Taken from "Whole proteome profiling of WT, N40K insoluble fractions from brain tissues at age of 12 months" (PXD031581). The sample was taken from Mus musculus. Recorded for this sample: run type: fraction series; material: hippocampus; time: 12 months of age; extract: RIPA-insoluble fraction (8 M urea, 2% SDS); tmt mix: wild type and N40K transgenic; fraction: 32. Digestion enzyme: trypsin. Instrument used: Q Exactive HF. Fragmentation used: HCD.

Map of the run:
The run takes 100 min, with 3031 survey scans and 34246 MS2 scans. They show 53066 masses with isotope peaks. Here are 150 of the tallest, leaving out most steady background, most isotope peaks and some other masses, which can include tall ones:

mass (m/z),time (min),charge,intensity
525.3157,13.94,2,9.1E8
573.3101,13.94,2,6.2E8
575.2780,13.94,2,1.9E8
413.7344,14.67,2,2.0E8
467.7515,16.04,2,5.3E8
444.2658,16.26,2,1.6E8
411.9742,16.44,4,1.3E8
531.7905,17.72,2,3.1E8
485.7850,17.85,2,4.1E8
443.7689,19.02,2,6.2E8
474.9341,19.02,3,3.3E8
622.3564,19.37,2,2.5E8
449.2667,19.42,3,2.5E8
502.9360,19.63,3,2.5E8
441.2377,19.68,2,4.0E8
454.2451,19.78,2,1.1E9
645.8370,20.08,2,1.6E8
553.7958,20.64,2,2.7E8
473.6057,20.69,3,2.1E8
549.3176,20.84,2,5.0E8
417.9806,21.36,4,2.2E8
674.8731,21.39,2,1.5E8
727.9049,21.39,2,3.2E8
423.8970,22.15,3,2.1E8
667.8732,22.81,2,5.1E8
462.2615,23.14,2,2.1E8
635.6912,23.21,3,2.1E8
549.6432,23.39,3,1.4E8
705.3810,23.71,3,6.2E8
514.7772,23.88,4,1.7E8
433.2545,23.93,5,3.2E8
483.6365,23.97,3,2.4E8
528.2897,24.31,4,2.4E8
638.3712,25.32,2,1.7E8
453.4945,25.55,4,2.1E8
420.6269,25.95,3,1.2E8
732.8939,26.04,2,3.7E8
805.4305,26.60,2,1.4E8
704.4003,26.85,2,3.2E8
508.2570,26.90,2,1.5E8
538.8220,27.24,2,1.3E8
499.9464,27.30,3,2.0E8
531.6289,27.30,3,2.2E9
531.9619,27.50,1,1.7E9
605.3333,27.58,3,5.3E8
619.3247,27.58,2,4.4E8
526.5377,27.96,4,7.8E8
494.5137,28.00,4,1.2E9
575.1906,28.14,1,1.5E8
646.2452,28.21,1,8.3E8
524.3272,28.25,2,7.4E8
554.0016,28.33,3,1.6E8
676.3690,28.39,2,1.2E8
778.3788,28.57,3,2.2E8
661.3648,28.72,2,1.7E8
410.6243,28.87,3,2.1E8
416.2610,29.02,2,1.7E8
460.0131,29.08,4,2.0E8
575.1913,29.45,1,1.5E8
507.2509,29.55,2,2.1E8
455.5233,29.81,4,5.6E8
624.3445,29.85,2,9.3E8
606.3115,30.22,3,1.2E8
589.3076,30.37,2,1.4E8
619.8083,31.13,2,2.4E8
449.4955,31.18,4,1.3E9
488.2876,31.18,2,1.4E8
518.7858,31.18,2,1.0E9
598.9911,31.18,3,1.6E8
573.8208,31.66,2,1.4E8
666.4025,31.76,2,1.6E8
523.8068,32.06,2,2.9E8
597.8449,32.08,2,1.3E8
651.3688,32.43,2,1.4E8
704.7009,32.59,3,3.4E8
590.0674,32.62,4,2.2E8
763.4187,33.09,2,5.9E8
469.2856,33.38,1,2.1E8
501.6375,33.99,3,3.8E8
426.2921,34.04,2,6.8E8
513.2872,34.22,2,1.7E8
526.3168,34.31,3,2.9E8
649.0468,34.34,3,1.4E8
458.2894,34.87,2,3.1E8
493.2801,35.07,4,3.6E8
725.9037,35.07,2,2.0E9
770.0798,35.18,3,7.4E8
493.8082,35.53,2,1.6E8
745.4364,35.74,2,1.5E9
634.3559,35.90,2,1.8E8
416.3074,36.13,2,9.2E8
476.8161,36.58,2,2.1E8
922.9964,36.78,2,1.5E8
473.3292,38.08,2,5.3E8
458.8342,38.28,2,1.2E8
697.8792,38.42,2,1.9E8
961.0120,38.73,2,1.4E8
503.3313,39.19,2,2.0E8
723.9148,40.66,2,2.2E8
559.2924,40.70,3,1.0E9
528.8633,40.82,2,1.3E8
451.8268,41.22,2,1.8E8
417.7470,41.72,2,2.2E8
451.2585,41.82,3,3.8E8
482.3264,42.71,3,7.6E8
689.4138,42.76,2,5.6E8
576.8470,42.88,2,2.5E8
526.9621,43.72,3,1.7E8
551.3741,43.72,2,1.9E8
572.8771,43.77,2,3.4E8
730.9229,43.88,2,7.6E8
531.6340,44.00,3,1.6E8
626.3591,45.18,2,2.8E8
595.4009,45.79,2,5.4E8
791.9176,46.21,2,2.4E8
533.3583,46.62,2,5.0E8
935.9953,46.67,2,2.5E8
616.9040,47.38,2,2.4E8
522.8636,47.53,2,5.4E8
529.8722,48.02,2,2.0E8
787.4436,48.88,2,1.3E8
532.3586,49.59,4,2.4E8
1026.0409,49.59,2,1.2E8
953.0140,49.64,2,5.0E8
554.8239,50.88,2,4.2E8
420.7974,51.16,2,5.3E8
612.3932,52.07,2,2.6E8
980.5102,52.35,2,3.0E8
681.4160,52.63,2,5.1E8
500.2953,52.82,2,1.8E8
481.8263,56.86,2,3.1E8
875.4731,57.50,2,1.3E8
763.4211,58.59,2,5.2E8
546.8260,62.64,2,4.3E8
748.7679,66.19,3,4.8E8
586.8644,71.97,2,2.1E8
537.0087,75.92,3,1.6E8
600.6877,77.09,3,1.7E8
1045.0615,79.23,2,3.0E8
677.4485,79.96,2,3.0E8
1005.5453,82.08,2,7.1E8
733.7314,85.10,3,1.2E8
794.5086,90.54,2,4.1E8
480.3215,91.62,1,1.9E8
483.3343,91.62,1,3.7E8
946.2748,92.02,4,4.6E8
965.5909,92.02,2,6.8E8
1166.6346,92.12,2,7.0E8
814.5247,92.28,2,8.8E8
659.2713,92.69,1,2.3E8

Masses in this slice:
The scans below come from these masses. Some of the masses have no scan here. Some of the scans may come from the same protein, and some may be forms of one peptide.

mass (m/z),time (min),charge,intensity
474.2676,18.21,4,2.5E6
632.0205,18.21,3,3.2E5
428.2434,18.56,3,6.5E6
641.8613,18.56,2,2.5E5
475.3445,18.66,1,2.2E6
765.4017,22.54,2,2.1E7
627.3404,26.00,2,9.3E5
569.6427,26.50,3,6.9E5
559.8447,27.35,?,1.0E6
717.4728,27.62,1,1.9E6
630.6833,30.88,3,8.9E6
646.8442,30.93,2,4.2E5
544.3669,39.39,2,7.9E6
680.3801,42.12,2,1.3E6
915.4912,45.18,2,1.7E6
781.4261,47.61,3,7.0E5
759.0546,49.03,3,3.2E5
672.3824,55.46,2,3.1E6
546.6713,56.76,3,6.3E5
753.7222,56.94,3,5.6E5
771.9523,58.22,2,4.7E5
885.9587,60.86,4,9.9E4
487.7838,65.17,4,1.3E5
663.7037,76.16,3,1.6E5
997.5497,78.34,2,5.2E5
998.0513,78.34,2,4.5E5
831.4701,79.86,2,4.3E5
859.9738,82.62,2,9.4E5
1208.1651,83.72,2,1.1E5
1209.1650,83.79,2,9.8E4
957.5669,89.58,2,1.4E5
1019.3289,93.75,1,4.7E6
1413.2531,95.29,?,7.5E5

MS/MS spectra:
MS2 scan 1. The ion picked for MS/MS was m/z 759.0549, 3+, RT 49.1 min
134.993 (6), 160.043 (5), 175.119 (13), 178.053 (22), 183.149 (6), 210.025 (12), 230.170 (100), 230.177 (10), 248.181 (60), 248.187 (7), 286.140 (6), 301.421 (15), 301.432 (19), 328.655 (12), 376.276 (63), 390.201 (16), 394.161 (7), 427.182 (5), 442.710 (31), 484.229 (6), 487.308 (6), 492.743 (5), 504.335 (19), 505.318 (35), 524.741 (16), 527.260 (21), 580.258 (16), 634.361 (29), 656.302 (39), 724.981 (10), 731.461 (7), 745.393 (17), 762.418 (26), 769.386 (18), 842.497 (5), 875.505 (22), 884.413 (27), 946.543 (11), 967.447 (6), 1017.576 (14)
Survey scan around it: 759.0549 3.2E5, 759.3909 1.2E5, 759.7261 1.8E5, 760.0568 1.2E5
Possible sequences:
* [+229.1629]-C[+57.0215]HELDM[+15.9949]QVAALQEEK[+229.1629]	99%
Peaks accounted for:
ion	m/z
whole tag	230.170
b3++	328.655
y1	376.276
b1	390.201
b5++	442.710
y2-H2O	487.308
y2	505.318
b2	527.260
b7++	580.258
y3	634.361
b3	656.302
y4-NH3	745.393
y4	762.418
b4	769.386
y5	875.505
b5	884.413
y6	946.543
b6-CH4SO	967.447
y7	1017.576

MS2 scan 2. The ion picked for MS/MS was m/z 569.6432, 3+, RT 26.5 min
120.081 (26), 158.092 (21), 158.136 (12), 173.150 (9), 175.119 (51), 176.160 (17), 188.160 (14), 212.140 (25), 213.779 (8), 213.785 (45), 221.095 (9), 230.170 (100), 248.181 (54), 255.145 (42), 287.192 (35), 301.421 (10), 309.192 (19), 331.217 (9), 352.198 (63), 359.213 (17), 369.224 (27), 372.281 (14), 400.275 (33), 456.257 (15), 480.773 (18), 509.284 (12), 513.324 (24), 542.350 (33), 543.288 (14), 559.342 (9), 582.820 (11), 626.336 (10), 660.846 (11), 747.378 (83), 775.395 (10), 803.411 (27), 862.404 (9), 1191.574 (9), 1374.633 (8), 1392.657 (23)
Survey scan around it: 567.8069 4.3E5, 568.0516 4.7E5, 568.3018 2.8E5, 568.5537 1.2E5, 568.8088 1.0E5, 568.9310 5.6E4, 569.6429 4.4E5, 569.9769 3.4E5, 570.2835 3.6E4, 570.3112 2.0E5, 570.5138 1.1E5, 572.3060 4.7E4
Possible sequences:
* [+229.1629]-EK[+229.1629]EN[+0.9840]GFSSPPR	99%
Peaks accounted for:
ion	m/z
imm(F)	120.081
y1-NH3	158.092
y1	175.119
whole tag	230.170
y2-NH3	255.145
a1	331.217
y3-NH3	352.198
b1	359.213
y3	369.224
y4	456.257
b4++	480.773
b5++	509.284
y5	543.288
b6++	582.820
b7++	626.336
b8-H2O++	660.846
y7	747.378
y8	862.404

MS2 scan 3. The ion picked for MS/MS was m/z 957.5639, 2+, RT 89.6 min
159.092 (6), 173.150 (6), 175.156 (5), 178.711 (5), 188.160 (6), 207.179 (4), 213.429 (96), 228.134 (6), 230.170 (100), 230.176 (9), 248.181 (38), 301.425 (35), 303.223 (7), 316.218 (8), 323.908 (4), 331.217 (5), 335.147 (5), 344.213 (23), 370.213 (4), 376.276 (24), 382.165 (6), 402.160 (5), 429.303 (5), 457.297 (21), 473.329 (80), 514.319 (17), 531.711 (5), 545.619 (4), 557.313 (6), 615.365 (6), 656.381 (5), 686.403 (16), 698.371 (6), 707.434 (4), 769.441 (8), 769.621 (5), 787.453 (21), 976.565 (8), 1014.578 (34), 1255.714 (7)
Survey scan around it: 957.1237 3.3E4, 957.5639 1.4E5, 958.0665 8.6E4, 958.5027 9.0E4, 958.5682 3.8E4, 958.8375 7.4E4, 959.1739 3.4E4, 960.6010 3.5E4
Possible sequences:
* [+229.1629]-NLGTATLNIQWPK[+229.1629]	99%
Peaks accounted for:
ion	m/z
imm(W)	159.092
int LN	228.134
whole tag	230.170
a1	316.218
b1	344.213
y1	376.276
a2	429.303
b2	457.297
y2	473.329
b3	514.319
b4	615.365
b5	686.403
b6-H2O	769.441
b6	787.453
b8	1014.578
b10	1255.714

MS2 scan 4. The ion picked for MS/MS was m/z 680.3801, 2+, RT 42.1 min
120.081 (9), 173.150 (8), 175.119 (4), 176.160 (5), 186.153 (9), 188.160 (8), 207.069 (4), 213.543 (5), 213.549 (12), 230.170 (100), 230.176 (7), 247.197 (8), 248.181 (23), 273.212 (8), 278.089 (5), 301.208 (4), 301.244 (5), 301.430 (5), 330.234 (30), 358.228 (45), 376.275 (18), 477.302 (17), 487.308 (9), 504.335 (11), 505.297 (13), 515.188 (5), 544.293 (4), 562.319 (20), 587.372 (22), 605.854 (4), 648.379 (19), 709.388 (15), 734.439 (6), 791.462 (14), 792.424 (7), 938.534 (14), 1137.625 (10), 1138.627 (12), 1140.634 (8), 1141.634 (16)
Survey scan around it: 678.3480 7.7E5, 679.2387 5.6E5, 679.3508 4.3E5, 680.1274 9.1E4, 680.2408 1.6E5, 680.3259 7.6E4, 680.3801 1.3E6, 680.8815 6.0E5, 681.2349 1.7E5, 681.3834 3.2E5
Possible sequences:
* [+229.1629]-QFGFM[+15.9949]QK[+229.1629]	99%
Peaks accounted for:
ion	m/z
imm(F)	120.081
whole tag	230.170
a1	330.234
b1	358.228
y1	376.275
a2	477.302
y2-NH3	487.308
y2	504.335
b2	505.297
b3	562.319
y3-CH4SO	587.372
prec-CH4SO++	648.379
b4	709.388
y4-CH4SO	734.439
y5-CH4SO	791.462
b5-CH4SO	792.424
y6-CH4SO	938.534

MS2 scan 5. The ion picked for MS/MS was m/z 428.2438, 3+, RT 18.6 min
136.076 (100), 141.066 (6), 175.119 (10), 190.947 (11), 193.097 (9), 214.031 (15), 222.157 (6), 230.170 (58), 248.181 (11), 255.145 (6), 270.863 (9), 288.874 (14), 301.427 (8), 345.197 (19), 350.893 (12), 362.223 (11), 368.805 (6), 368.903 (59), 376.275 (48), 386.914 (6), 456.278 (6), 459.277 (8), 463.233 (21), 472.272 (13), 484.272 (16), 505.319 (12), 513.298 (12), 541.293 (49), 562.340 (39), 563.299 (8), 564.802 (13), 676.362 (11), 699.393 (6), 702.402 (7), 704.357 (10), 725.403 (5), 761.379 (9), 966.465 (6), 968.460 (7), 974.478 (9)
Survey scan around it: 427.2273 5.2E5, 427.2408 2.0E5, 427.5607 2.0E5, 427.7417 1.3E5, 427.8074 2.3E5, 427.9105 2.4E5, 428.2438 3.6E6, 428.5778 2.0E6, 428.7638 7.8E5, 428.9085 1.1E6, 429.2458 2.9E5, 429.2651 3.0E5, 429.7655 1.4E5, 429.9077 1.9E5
Possible sequences:
* [+229.1629]-DRGYGEK[+229.1629]	99%
Peaks accounted for:
ion	m/z
imm(Y)	136.076
whole tag	230.170
b1	345.197
y1	376.275
b2-NH3	484.272
y2	505.319
b3-NH3	541.293
y3	562.340
b4-NH3	704.357
y4	725.403
b5-NH3	761.379

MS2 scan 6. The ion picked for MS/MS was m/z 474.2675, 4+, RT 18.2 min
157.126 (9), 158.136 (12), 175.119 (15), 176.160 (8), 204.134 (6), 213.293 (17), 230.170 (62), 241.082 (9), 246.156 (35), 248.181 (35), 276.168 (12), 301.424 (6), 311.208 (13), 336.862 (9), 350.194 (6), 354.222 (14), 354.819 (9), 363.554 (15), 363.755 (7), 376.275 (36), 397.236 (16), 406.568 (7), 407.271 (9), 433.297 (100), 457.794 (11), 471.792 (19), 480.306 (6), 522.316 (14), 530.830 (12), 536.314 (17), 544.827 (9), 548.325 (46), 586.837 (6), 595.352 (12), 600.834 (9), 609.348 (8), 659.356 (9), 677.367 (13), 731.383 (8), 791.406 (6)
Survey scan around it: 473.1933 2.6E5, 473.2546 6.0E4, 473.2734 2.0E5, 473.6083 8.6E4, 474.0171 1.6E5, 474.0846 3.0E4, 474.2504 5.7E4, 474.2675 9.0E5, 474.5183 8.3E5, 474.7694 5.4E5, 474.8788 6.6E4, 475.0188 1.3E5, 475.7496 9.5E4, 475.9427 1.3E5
Possible sequences:
* [+229.1629]-RK[+229.1629]SEEEEDGK[+229.1629]	99%
Peaks accounted for:
ion	m/z
whole tag	230.170
b5+++	363.554
b2-NH3++	363.755
y1	376.275
b6+++	406.568
b3-NH3++	407.271
y2	433.297
b4-NH3++	471.792
b4++	480.306
b5-NH3++	536.314
b5++	544.827
y3	548.325
b6-NH3++	600.834
b6++	609.348
y4-H2O	659.356
y4	677.367
b8++	731.383

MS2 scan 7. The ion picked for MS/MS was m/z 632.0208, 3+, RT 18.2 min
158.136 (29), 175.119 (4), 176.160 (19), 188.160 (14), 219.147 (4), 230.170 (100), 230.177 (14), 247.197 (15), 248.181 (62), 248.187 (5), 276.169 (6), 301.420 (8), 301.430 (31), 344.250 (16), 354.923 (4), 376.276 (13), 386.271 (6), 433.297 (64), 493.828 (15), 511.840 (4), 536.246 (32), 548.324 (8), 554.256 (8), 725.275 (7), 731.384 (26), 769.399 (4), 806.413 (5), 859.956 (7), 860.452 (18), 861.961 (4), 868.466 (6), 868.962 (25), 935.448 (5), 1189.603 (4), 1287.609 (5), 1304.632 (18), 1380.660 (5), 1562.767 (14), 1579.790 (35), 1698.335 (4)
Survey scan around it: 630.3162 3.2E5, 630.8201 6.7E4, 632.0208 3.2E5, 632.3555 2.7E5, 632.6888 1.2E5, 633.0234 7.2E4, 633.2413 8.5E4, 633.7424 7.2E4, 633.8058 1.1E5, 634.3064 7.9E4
Same neutral mass as scan 6, at another charge and at about the same time. Shared peaks include that scan's b8++, y1, y2 and y3.
Possible sequences:
* [+229.1629]-RK[+229.1629]SEEEEDGK[+229.1629]	99%
Peaks accounted for:
ion	m/z
whole tag	230.170
y1	376.276
b1	386.271
y2	433.297
y3	548.324
b8++	731.384
y5	806.413
y6	935.448

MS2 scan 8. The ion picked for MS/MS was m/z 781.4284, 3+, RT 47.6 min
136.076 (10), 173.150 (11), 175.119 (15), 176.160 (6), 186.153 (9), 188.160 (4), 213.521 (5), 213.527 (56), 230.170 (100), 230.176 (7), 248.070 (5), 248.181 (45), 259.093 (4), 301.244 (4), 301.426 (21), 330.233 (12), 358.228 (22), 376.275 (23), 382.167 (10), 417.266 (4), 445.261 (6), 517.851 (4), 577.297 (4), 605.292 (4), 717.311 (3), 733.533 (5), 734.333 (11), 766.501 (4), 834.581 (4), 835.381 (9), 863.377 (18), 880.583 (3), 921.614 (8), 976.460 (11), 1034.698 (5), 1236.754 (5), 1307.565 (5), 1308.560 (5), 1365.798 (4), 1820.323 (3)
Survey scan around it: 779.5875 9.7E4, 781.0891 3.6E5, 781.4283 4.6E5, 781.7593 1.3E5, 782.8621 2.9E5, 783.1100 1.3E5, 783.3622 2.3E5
Possible sequences:
* [+229.1629]-QSC[+57.0215]EELESDLSTK[+229.1629]K[+229.1629] with an M+1 precursor	99%
Peaks accounted for:
ion	m/z
whole tag	230.170
a1	330.233
b1	358.228
y1	376.275
a2	417.266
b2	445.261
y5++	517.851
a3	577.297
b3	605.292
b4-NH3	717.311
y2	733.533
b4	734.333
y3	834.581
a5	835.381
b5	863.377
y4	921.614
b6	976.460
y5	1034.698
y7	1236.754
b9	1307.565
b9 iso1	1308.560
y8	1365.798

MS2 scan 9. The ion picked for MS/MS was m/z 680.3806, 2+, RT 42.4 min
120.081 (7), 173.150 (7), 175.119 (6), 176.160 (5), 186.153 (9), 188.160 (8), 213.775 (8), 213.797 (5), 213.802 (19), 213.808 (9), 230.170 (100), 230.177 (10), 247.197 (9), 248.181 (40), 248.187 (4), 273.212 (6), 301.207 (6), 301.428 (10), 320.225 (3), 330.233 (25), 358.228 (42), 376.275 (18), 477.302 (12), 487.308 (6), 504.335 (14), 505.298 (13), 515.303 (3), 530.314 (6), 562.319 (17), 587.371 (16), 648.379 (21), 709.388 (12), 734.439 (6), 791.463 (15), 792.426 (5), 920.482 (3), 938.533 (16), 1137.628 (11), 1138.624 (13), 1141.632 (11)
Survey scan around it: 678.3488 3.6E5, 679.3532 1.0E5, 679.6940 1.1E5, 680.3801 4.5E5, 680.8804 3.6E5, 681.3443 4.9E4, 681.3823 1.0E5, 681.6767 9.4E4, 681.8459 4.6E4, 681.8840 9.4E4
The same precursor as scan 4 and at about the same time. Shared peaks include that scan's b1, b2, b3, b4, y1 and y2.
Possible sequences:
* [+229.1629]-QFGFM[+15.9949]QK[+229.1629]	99%
Peaks accounted for:
ion	m/z
imm(F)	120.081
whole tag	230.170
a1	330.233
b1	358.228
y1	376.275
a2	477.302
y2-NH3	487.308
y2	504.335
b2	505.298
b3	562.319
y3-CH4SO	587.371
prec-CH4SO++	648.379
b4	709.388
y4-CH4SO	734.439
y5-CH4SO	791.463
b5-CH4SO	792.426
b6-CH4SO	920.482
y6-CH4SO	938.533

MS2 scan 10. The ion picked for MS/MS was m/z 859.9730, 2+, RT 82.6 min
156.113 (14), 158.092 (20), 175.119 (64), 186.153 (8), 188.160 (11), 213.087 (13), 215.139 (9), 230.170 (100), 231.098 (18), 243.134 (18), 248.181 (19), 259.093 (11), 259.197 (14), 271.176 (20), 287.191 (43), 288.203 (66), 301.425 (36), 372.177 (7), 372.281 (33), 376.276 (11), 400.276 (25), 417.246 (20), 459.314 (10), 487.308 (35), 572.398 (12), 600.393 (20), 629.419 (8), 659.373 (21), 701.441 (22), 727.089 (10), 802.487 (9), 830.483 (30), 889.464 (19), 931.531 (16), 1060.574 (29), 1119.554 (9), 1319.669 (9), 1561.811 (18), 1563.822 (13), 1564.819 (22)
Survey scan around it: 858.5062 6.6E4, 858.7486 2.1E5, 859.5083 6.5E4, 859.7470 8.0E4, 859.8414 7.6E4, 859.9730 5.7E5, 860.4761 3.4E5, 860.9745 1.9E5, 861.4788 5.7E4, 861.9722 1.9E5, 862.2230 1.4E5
Possible sequences:
* [+229.1629]-GLSLTETELEELR	99%
Peaks accounted for:
ion	m/z
y1-NH3	158.092
y1	175.119
int TE-H2O	213.087
int LT	215.139
whole tag	230.170
int TE	231.098
int EL	243.134
int EE	259.093
a1	259.197
y2-NH3	271.176
b1	287.191
y2	288.203
int ELE	372.177
a2	372.281
b2	400.276
y3	417.246
a3	459.314
b3	487.308
a4	572.398
b4	600.393
y5	659.373
b5	701.441
a6	802.487
b6	830.483
y7	889.464
b7	931.531
b8	1060.574
y9	1119.554
y11	1319.669

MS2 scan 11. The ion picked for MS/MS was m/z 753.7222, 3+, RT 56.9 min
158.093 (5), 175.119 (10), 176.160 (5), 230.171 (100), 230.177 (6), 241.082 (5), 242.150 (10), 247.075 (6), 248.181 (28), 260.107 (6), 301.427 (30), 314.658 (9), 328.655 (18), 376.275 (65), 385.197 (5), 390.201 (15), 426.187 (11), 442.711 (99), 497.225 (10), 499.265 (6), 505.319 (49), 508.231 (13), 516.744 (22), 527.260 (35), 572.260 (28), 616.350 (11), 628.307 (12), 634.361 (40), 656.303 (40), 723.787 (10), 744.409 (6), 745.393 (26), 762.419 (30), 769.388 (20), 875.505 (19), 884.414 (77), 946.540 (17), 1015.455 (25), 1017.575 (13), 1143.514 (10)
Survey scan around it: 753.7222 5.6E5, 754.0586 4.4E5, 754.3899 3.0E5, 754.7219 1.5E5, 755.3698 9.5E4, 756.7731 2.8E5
Compared with scan 1, this peptide measures about 16.00 Da lighter. Shared peaks include that scan's b5++, y1, y2, y3, y4, y5, y6 and y7. Moved by the same mass, divided by the ion's charge: that scan's b7++ to 572.260.
Possible sequences:
* [+229.1629]-C[+57.0215]HELDMQVAALQEEK[+229.1629]	99%
Peaks accounted for:
ion	m/z
whole tag	230.171
int LQ	242.150
int DM	247.075
int MQ	260.107
b3++	328.655
y1	376.275
b4++	385.197
b1	390.201
b5++	442.711
a2	499.265
y2	505.319
b6++	508.231
b2	527.260
b7++	572.260
y3-H2O	616.350
a3	628.307
y3	634.361
b3	656.303
y4-H2O	744.409
y4-NH3	745.393
y4	762.419
b4	769.388
y5	875.505
b5	884.414
y6	946.540
b6	1015.455
y7	1017.575
b7	1143.514

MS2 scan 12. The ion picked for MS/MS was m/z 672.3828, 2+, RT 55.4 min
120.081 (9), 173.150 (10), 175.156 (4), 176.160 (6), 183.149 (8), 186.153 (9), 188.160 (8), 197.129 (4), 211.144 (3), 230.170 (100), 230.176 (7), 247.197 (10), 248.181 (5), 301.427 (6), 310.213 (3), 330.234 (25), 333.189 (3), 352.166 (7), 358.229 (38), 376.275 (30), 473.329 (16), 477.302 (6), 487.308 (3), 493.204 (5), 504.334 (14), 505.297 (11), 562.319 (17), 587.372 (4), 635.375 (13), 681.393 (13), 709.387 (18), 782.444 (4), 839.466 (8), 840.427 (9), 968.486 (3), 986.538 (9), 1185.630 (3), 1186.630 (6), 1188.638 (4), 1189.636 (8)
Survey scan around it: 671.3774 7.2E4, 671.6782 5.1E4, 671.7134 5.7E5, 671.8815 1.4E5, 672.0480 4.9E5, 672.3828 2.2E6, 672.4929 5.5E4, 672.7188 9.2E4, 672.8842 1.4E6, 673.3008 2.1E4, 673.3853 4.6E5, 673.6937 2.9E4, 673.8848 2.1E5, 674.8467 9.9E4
Relative to scan 4, this peptide measures about 15.99 Da lighter. The peaks in common include that scan's b1, b2, b3, b4, y1 and y2.
Possible sequences:
* [+229.1629]-QFGFMQK[+229.1629]	99%
Peaks accounted for:
ion	m/z
imm(F)	120.081
whole tag	230.170
a1	330.234
int FGF	352.166
b1	358.229
y1	376.275
a2	477.302
y2-NH3	487.308
y2	504.334
b2	505.297
b3	562.319
y3	635.375
a4	681.393
b4	709.387
y4	782.444
y5	839.466
b5	840.427
b6	968.486
y6	986.538

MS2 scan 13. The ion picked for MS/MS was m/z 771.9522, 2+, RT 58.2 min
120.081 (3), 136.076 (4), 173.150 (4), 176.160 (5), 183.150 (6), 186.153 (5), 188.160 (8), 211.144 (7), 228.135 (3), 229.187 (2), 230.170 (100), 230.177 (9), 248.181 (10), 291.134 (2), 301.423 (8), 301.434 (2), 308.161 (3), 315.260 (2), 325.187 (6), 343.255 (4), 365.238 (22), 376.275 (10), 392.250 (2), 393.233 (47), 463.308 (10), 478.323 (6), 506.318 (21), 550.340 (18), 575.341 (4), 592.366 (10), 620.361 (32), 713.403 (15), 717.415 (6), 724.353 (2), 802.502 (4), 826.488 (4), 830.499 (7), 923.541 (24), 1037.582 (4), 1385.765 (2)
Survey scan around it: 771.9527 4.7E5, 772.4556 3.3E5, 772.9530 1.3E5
Possible sequences:
* [+229.1629]-YLNPLYSSK[+229.1629]	99%
Peaks accounted for:
ion	m/z
imm(Y)	136.076
int PL-CO	183.150
int PL	211.144
int LN	228.135
whole tag	230.170
int LNP	325.187
a1	365.238
y1	376.275
b1	393.233
y2	463.308
a2	478.323
b2	506.318
y3	550.340
a3	592.366
b3	620.361
y4	713.403
b4	717.415
a5	802.502
y5	826.488
b5	830.499
y6	923.541
y7	1037.582

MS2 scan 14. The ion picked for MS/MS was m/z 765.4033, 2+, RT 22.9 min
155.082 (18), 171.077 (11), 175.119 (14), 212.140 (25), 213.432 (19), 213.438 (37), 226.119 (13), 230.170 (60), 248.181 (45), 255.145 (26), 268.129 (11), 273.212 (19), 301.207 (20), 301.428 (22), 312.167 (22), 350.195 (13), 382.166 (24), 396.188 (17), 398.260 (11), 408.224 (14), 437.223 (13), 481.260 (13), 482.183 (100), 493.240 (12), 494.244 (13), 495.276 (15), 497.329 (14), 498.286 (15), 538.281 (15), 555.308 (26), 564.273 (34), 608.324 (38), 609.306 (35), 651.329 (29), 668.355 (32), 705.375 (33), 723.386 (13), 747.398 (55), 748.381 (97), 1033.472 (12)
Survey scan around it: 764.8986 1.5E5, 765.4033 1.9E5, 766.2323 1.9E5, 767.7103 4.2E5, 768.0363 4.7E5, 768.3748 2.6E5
Possible sequences: no confident match

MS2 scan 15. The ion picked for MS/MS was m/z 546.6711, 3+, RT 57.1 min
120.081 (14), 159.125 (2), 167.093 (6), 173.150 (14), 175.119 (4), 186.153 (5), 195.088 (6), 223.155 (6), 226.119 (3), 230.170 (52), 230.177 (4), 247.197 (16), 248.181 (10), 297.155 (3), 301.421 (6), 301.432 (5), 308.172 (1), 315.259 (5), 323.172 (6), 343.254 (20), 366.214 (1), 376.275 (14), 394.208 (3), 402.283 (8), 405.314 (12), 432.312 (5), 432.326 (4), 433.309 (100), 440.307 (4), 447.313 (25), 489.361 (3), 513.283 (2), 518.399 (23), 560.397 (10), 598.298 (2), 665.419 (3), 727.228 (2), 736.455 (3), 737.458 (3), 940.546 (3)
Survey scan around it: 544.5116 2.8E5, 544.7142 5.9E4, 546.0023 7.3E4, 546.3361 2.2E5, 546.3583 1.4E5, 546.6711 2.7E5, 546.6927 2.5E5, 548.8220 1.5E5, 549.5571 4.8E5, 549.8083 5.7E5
Possible sequences:
* [+229.1629]-LPPQAFGHIAK[+229.1629] with an M+1 precursor	99%
Peaks accounted for:
ion	m/z
imm(F)	120.081
whole tag	230.170
int PQA	297.155
int GHI	308.172
a1	315.259
int PPQ	323.172
b1	343.254
y1	376.275
int PPQA	394.208
b2	440.307
y2	447.313
y3	560.397
int PPQAFG	598.298
b4	665.419
b5	736.455
b5 iso1	737.458
b7	940.546

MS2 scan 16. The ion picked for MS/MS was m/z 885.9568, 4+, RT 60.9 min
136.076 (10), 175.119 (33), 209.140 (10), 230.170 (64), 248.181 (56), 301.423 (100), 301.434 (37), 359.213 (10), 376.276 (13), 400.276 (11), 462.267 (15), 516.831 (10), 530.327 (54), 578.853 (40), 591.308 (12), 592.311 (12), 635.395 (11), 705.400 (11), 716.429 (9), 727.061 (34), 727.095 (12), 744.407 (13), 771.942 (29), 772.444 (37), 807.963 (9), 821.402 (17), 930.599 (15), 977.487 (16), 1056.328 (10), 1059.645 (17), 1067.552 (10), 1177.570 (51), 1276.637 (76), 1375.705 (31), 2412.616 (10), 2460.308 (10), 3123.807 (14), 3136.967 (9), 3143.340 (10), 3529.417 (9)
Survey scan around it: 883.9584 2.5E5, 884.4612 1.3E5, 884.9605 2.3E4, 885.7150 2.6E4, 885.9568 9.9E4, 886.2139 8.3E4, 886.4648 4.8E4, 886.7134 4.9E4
Possible sequences:
* [+229.1629]-K[+229.1629]LTEEPLASDAANDN[+0.9840]HVVAEGVTEESLSR	45%
* [+229.1629]-K[+229.1629]LTEEPLASDAAN[+0.9840]DNHVVAEGVTEESLSR	35%
* [+229.1629]-K[+229.1629]LTEEPLASDAANDNHVVAEGVTEESLSR with an M+1 precursor	10%
Peaks accounted for, assuming the first:
ion	m/z
y1	175.119
whole tag	230.170
y4	462.267
b5++	530.327
b6++	578.853
y5	591.308
b7++	635.395
b10++	771.942
b10++ iso1	772.444
y7	821.402
b4	930.599
y9	977.487
b5	1059.645
y11	1177.570
y12	1276.637
y13	1375.705

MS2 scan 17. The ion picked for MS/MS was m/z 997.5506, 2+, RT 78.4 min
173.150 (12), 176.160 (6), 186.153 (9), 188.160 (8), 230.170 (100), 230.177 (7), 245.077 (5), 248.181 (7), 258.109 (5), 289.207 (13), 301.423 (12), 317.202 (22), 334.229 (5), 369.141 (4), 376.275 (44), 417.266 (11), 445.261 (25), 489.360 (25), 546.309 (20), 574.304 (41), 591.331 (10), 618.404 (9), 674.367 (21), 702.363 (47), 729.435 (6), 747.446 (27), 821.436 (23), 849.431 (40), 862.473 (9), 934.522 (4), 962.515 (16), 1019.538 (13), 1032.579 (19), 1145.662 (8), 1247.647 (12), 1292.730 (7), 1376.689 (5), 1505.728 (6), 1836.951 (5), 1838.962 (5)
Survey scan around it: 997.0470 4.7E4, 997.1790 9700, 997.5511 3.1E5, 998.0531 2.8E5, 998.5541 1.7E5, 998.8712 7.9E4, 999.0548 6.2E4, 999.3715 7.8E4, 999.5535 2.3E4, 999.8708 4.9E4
Possible sequences:
* [+229.1629]-SQEQFLGLDEELK[+229.1629]	99%
Peaks accounted for:
ion	m/z
whole tag	230.170
int DE	245.077
int QE	258.109
a1	289.207
b1	317.202
y1	376.275
a2	417.266
b2	445.261
y2	489.360
a3	546.309
b3	574.304
y3	618.404
a4	674.367
b4	702.363
y4-H2O	729.435
y4	747.446
a5	821.436
b5	849.431
y5	862.473
a6	934.522
b6	962.515
b7	1019.538
y7	1032.579
y8	1145.662
b9	1247.647
y9	1292.730
b10	1376.689
b11	1505.728

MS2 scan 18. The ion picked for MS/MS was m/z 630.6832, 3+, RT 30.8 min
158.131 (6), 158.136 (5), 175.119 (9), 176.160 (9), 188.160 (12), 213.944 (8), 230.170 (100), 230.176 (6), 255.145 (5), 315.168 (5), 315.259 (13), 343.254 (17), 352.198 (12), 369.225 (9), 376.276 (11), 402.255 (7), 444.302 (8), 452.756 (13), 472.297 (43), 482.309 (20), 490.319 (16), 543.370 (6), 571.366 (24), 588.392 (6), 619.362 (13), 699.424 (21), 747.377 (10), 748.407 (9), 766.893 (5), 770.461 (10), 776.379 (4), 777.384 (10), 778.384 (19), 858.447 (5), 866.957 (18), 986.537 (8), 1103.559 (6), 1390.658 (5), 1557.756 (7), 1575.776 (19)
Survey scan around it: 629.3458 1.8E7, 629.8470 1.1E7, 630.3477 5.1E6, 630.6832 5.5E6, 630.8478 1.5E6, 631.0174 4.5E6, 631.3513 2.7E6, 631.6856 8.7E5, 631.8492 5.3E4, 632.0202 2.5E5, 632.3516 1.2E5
Possible sequences:
* [+229.1629]-LEVQATDREENK[+229.1629]	99%
Peaks accounted for:
ion	m/z
whole tag	230.170
a1	315.259
b1	343.254
y1	376.276
a2	444.302
y5++	452.756
b2	472.297
y2	490.319
a3	543.370
b3	571.366
y3	619.362
b4	699.424
y4	748.407
b5	770.461
b7	986.537
y7-NH3	1103.559

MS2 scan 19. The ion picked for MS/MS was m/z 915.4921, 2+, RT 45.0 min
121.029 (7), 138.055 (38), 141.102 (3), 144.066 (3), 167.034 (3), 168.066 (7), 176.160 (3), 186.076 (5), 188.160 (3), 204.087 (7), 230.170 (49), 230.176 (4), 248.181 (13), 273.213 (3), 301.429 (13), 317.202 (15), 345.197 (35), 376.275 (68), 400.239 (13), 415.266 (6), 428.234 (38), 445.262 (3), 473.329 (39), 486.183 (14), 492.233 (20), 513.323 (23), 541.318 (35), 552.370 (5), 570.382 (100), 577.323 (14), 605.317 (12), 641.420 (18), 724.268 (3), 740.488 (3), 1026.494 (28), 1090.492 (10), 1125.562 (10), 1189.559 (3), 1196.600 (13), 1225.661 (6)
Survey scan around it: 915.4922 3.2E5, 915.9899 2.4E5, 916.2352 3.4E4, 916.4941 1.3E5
Possible sequences:
* [+229.1629]-DM[+15.9949]LPSEGDVAPPK[+229.1629]	99%
Peaks accounted for:
ion	m/z
whole tag	230.170
a1	317.202
b1	345.197
y1	376.275
b2-CH4SO	428.234
y2	473.329
int PSEGD	486.183
b2	492.233
b3-CH4SO	541.318
y3-H2O	552.370
y3	570.382
a3	577.323
b3	605.317
y4	641.420
y5	740.488
b8-CH4SO	1026.494
b8	1090.492
b9-CH4SO	1125.562
b9	1189.559
b10-CH4SO	1196.600
y10	1225.661

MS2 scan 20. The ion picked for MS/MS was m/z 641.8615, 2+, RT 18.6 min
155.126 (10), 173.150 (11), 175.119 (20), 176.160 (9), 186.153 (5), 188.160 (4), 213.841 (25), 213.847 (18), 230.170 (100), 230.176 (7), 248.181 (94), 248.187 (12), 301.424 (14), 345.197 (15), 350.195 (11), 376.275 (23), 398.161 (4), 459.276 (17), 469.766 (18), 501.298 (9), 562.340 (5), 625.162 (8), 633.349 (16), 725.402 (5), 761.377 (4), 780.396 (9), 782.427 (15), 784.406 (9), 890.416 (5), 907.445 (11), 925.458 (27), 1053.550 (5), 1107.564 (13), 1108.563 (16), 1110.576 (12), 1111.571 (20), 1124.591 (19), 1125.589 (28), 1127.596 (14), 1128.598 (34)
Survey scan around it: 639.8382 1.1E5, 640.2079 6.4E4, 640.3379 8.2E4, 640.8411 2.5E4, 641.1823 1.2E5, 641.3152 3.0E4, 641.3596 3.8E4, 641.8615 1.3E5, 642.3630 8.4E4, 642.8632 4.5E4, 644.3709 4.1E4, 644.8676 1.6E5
Same neutral mass as scan 5, in a different charge state and at about the same time. Shared peaks include that scan's b1, y1, y3 and y4.
Possible sequences:
* [+229.1629]-DRGYGEK[+229.1629]	98%
Peaks accounted for:
ion	m/z
whole tag	230.170
b1	345.197
y1	376.275
y6++	469.766
b2	501.298
y3	562.340
prec-NH3++	633.349
y4	725.402
b5-NH3	761.377
y5	782.427
b6-NH3	890.416
b6	907.445

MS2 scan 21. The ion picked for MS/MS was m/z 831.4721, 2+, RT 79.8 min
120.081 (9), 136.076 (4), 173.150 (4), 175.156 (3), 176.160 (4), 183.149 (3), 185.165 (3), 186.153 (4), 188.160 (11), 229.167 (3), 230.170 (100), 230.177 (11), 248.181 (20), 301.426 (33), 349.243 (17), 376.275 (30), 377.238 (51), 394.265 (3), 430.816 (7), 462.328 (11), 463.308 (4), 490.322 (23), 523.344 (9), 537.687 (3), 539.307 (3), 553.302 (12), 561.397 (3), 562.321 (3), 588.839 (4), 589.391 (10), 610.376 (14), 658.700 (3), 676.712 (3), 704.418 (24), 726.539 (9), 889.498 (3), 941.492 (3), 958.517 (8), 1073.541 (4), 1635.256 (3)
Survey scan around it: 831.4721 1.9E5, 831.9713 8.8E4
Possible sequences:
* [+229.1629]-FLVDQGYSFK[+229.1629]	99%
Peaks accounted for:
ion	m/z
imm(F)	120.081
imm(Y)	136.076
whole tag	230.170
a1	349.243
y1	376.275
b1	377.238
a2	462.328
b2	490.322
y2	523.344
a3	561.397
b3	589.391
y3	610.376
b4	704.418
b6	889.498
y6-NH3	941.492
y6	958.517
y7	1073.541

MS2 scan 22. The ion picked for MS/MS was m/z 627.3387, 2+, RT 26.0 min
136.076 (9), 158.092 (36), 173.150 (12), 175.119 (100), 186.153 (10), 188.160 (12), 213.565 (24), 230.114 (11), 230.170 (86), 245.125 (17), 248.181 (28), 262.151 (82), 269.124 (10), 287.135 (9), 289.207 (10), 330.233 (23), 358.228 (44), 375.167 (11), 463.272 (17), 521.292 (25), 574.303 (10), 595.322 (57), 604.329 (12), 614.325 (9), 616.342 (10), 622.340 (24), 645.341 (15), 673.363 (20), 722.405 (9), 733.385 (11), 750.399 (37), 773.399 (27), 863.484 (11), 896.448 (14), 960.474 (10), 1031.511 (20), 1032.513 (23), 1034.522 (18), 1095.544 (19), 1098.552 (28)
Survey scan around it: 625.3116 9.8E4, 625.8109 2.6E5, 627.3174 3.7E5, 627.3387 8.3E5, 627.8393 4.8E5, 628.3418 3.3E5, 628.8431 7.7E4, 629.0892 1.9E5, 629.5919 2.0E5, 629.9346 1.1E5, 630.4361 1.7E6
Possible sequences:
* [+229.1629]-QYTQLESR	99%
Peaks accounted for:
ion	m/z
imm(Y)	136.076
y1-NH3	158.092
y1	175.119
int TQ	230.114
whole tag	230.170
y2-NH3	245.125
y2	262.151
a1	330.233
b1	358.228
b2	521.292
b3-H2O	604.329
y5-H2O	614.325
b3	622.340
a4	722.405
y6	733.385
b4	750.399
b5	863.484
y7	896.448

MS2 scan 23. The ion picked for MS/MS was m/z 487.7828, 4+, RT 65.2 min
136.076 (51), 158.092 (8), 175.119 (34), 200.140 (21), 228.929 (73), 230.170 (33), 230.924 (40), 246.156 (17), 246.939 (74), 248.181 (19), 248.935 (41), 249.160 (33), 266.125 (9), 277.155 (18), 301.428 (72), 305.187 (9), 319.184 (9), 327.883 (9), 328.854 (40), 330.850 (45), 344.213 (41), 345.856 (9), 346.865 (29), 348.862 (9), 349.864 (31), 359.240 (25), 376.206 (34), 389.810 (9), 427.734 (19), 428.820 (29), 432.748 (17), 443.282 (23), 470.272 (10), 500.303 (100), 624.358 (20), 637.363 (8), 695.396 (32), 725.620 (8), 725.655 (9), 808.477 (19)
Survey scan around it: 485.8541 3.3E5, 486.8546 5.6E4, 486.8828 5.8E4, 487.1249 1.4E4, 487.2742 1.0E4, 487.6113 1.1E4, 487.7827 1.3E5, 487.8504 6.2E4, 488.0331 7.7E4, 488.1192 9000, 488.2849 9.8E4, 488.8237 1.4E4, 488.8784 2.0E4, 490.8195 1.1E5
Possible sequences:
* [+229.1629]-NVGHNIYILAHQLAR	99%
Peaks accounted for:
ion	m/z
imm(Y)	136.076
y1-NH3	158.092
y1	175.119
whole tag	230.170
y2	246.156
b4++	319.184
b1	344.213
y3	359.240
b5++	376.206
b6++	432.748
b2	443.282
y4-NH3	470.272
b3	500.303
y5	624.358
b4	637.363
y6	695.396
y7	808.477

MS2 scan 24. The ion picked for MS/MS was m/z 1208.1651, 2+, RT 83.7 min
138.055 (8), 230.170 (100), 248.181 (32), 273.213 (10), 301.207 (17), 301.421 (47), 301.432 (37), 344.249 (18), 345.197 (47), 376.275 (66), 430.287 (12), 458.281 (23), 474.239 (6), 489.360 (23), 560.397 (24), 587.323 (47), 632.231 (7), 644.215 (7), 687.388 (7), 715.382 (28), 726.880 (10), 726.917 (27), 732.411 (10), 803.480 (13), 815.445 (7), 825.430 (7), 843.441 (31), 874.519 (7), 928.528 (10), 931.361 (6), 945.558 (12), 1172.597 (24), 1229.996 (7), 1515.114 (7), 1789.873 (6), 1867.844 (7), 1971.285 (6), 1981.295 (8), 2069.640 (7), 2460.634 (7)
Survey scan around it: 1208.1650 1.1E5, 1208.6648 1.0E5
Possible sequences:
* [+229.1629]-DLEQQLTDGQIAANEALK[+229.1629]	99%
Peaks accounted for:
ion	m/z
whole tag	230.170
b1	345.197
y1	376.275
a2	430.287
b2	458.281
y2	489.360
y3	560.397
b3	587.323
a4	687.388
b4	715.382
y5	803.480
a5	815.445
b5-H2O	825.430
b5	843.441
y6	874.519
y7-NH3	928.528
y7	945.558
b8	1172.597

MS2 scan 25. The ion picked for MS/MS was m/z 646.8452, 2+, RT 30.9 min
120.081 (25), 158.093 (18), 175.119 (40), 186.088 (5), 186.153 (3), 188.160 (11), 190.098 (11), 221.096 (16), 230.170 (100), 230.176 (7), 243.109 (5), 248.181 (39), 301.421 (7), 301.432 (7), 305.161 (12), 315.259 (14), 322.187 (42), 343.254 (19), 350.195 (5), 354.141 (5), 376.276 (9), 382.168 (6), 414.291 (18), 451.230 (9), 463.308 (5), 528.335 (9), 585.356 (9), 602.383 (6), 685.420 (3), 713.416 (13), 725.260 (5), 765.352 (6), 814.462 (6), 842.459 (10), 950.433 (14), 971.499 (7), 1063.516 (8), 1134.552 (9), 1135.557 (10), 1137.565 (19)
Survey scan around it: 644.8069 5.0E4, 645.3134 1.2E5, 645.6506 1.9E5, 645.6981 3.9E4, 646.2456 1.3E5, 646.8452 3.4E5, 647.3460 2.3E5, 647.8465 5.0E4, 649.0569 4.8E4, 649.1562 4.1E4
Possible sequences:
* [+229.1629]-LANGQEEFR	99%
Peaks accounted for:
ion	m/z
imm(F)	120.081
y1-NH3	158.093
y1	175.119
int AN	186.088
whole tag	230.170
int ANG	243.109
y2-NH3	305.161
a1	315.259
y2	322.187
b1	343.254
b2	414.291
y3	451.230
b3	528.335
b4	585.356
a5	685.420
b5	713.416
y6	765.352
a6	814.462
b6	842.459
y8	950.433
b7	971.499

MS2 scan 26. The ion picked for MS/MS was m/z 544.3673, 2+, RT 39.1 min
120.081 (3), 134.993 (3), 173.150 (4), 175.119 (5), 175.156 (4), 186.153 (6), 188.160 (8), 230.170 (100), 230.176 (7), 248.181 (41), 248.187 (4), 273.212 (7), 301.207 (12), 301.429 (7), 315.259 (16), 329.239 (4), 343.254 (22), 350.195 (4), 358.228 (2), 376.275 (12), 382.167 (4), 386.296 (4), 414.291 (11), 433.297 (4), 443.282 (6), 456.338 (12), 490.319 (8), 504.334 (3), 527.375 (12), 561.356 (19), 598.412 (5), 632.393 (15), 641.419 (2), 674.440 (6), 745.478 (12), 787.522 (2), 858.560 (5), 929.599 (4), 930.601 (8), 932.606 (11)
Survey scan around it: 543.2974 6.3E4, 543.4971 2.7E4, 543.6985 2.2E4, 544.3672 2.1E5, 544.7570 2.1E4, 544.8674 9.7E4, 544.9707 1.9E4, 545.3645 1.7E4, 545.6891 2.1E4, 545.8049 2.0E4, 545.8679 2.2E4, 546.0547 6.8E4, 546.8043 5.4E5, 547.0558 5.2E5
Possible sequences:
* [+229.1629]-ILAAGGK[+229.1629]	99%
Peaks accounted for:
ion	m/z
whole tag	230.170
a1	315.259
b1	343.254
y1	376.275
y2	433.297
b2	456.338
y3	490.319
b3	527.375
y4	561.356
b4	598.412
y5	632.393
y6	745.478

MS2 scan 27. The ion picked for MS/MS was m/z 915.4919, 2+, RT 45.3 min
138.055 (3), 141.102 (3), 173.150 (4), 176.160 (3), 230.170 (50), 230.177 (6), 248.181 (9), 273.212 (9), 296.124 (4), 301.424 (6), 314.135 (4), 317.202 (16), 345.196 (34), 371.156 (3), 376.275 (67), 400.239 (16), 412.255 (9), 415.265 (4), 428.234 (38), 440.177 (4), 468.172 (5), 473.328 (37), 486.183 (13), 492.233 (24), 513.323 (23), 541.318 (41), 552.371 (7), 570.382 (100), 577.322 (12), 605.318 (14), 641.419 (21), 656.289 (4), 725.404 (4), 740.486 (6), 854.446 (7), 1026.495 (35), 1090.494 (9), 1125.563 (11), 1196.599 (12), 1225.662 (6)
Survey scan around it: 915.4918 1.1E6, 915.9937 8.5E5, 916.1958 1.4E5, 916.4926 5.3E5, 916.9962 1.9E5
Same precursor as scan 19 and at about the same time. Recurring here: that scan's b3, b8, y1, y2, y3, y4, y5 and y10.
Possible sequences:
* [+229.1629]-DM[+15.9949]LPSEGDVAPPK[+229.1629]	99%
Peaks accounted for:
ion	m/z
whole tag	230.170
int PSE-H2O	296.124
int PSE	314.135
a1	317.202
b1	345.196
int PSEG	371.156
y1	376.275
b2-CH4SO	428.234
y2	473.328
int PSEGD	486.183
b2	492.233
b3-CH4SO	541.318
y3-H2O	552.371
y3	570.382
a3	577.322
b3	605.318
y4	641.419
b5-CH4SO	725.404
y5	740.486
b6-CH4SO	854.446
b8-CH4SO	1026.495
b8	1090.494
b9-CH4SO	1125.563
b10-CH4SO	1196.599
y10	1225.662

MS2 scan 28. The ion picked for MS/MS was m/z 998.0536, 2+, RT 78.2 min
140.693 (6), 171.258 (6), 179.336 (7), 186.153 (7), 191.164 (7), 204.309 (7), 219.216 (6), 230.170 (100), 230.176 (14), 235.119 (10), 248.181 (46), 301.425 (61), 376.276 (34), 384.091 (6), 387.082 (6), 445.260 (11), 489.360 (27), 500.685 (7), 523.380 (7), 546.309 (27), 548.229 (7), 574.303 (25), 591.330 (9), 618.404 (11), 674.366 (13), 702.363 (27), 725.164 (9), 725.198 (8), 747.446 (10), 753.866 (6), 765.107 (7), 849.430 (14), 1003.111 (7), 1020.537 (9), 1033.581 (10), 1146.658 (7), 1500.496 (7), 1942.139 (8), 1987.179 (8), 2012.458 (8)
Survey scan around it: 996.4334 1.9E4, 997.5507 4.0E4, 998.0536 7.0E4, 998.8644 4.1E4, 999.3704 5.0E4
Possible sequences:
* [+229.1629]-SQEQFLGLDEELK[+229.1629] with an M+1 precursor	99%
Peaks accounted for:
ion	m/z
whole tag	230.170
y1	376.276
b2	445.260
y2	489.360
a3	546.309
b3	574.303
y3	618.404
a4	674.366
b4	702.363
y4	747.446
b5	849.430

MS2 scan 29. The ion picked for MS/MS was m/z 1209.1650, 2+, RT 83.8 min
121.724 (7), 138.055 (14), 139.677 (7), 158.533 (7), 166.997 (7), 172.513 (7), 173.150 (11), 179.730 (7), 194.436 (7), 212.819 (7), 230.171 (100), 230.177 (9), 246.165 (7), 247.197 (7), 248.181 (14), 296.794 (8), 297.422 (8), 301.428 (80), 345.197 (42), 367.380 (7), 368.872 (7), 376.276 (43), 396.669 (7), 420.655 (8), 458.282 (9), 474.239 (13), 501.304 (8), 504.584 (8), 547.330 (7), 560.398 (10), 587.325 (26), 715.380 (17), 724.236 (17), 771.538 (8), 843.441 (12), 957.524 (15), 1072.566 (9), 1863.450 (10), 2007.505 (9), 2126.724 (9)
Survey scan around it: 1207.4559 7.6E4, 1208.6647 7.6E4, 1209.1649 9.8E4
Possible sequences:
* [+229.1629]-DLEQQLTDGQIAANEALK[+229.1629] with an M+2 precursor	90%
Peaks accounted for:
ion	m/z
whole tag	230.171
b1	345.197
y1	376.276
b2	458.282
y3	560.398
b3	587.325
b4	715.380
b5	843.441

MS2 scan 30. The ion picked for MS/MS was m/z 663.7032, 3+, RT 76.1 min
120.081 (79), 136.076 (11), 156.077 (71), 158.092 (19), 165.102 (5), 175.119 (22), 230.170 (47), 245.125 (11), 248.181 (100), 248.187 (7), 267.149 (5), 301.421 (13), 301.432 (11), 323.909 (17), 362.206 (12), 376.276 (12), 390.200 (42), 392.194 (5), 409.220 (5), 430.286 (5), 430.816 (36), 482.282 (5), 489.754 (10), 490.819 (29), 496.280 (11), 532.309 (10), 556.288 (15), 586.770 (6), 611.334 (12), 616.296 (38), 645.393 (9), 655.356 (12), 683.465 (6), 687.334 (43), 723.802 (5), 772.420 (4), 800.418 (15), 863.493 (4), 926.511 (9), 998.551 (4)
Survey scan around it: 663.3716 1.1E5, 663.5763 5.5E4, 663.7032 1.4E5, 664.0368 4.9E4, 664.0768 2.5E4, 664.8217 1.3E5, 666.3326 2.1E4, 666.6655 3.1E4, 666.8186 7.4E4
Possible sequences:
* [+229.1629]-RYLSNQASALVFFSR with an M+1 precursor	99%
Peaks accounted for:
ion	m/z
imm(F)	120.081
imm(Y)	136.076
y1-NH3	158.092
y1	175.119
whole tag	230.170
y2-NH3	245.125
y3-NH3	392.194
y3	409.220
b6++	496.280
b2-NH3	532.309
y4	556.288
b3-NH3	645.393
y5	655.356
b5	863.493
y8	926.511

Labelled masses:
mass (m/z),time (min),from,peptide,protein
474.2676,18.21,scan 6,[+229.1629]-RK[+229.1629]SEEEEDGK[+229.1629],Top1
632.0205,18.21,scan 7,[+229.1629]-RK[+229.1629]SEEEEDGK[+229.1629],Top1
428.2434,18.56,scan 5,[+229.1629]-DRGYGEK[+229.1629],Itpr1
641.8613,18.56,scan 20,[+229.1629]-DRGYGEK[+229.1629],Itpr1
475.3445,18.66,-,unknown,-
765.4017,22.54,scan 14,unknown,-
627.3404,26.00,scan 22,[+229.1629]-QYTQLESR,Cntrl
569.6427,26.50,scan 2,[+229.1629]-EK[+229.1629]EN[+0.9840]GFSSPPR,Top1
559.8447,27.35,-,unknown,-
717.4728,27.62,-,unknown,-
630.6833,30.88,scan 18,[+229.1629]-LEVQATDREENK[+229.1629],Top1
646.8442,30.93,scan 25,[+229.1629]-LANGQEEFR,Cntrl
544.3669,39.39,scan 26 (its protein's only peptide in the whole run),[+229.1629]-ILAAGGK[+229.1629],Tbc1d31 (rests on one peptide)
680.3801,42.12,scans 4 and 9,[+229.1629]-QFGFM[+15.9949]QK[+229.1629],Itpr1
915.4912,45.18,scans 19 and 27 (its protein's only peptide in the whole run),[+229.1629]-DM[+15.9949]LPSEGDVAPPK[+229.1629],Cracdl (rests on one peptide)
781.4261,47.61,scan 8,[+229.1629]-QSC[+57.0215]EELESDLSTK[+229.1629]K[+229.1629] with an M+1 precursor,Cntrl
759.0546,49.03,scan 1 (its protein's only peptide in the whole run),[+229.1629]-C[+57.0215]HELDM[+15.9949]QVAALQEEK[+229.1629],Hook3 (rests on one peptide)
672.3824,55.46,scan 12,[+229.1629]-QFGFMQK[+229.1629],Itpr1
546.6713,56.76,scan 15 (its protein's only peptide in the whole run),[+229.1629]-LPPQAFGHIAK[+229.1629] with an M+1 precursor,Fbxl4 (rests on one peptide)
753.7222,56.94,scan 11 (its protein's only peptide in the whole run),[+229.1629]-C[+57.0215]HELDMQVAALQEEK[+229.1629],Hook3 (rests on one peptide)
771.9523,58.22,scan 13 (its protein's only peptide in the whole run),[+229.1629]-YLNPLYSSK[+229.1629],Mtmr6 (rests on one peptide)
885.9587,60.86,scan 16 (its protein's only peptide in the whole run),[+229.1629]-K[+229.1629]LTEEPLASDAANDN[+0.9840]HVVAEGVTEESLSR (uncertain),Ttc39c (rests on one peptide)
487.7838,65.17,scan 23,[+229.1629]-NVGHNIYILAHQLAR,Itpr1
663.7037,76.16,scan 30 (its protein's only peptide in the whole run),[+229.1629]-RYLSNQASALVFFSR with an M+1 precursor,Naga (rests on one peptide)
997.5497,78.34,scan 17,[+229.1629]-SQEQFLGLDEELK[+229.1629],Cntrl
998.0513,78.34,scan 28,[+229.1629]-SQEQFLGLDEELK[+229.1629] with an M+1 precursor,Cntrl
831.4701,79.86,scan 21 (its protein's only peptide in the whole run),[+229.1629]-FLVDQGYSFK[+229.1629],Ercc3 (rests on one peptide)
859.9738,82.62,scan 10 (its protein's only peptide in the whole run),[+229.1629]-GLSLTETELEELR,Ccdc136 (rests on one peptide)
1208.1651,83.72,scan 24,[+229.1629]-DLEQQLTDGQIAANEALK[+229.1629],Cntrl
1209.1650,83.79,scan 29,[+229.1629]-DLEQQLTDGQIAANEALK[+229.1629] with an M+2 precursor,Cntrl
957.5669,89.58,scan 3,[+229.1629]-NLGTATLNIQWPK[+229.1629],Itga6
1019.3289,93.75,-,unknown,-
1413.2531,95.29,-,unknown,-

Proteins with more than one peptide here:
- Scans 2, 6, 7 and 18: 3 peptides of DNA topoisomerase 1 (Top1, Q04750). These scans cover residues 107-117, 165-174 and 703-714 of its 767 residues.
- Scans 4, 5, 9, 12, 20 and 23: 3 peptides of Inositol 1,4,5-trisphosphate-gated calcium channel ITPR1 (Itpr1, P11881). These scans cover residues 577-583, 1685-1691 and 2150-2164 of its 2749 residues.
- Scans 8, 17, 22, 24, 25, 28 and 29: 5 peptides of Centriolin (Cntrl, A2AL36). These scans cover residues 319-332, 571-578, 595-612, 880-888 and 966-978 of its 2334 residues.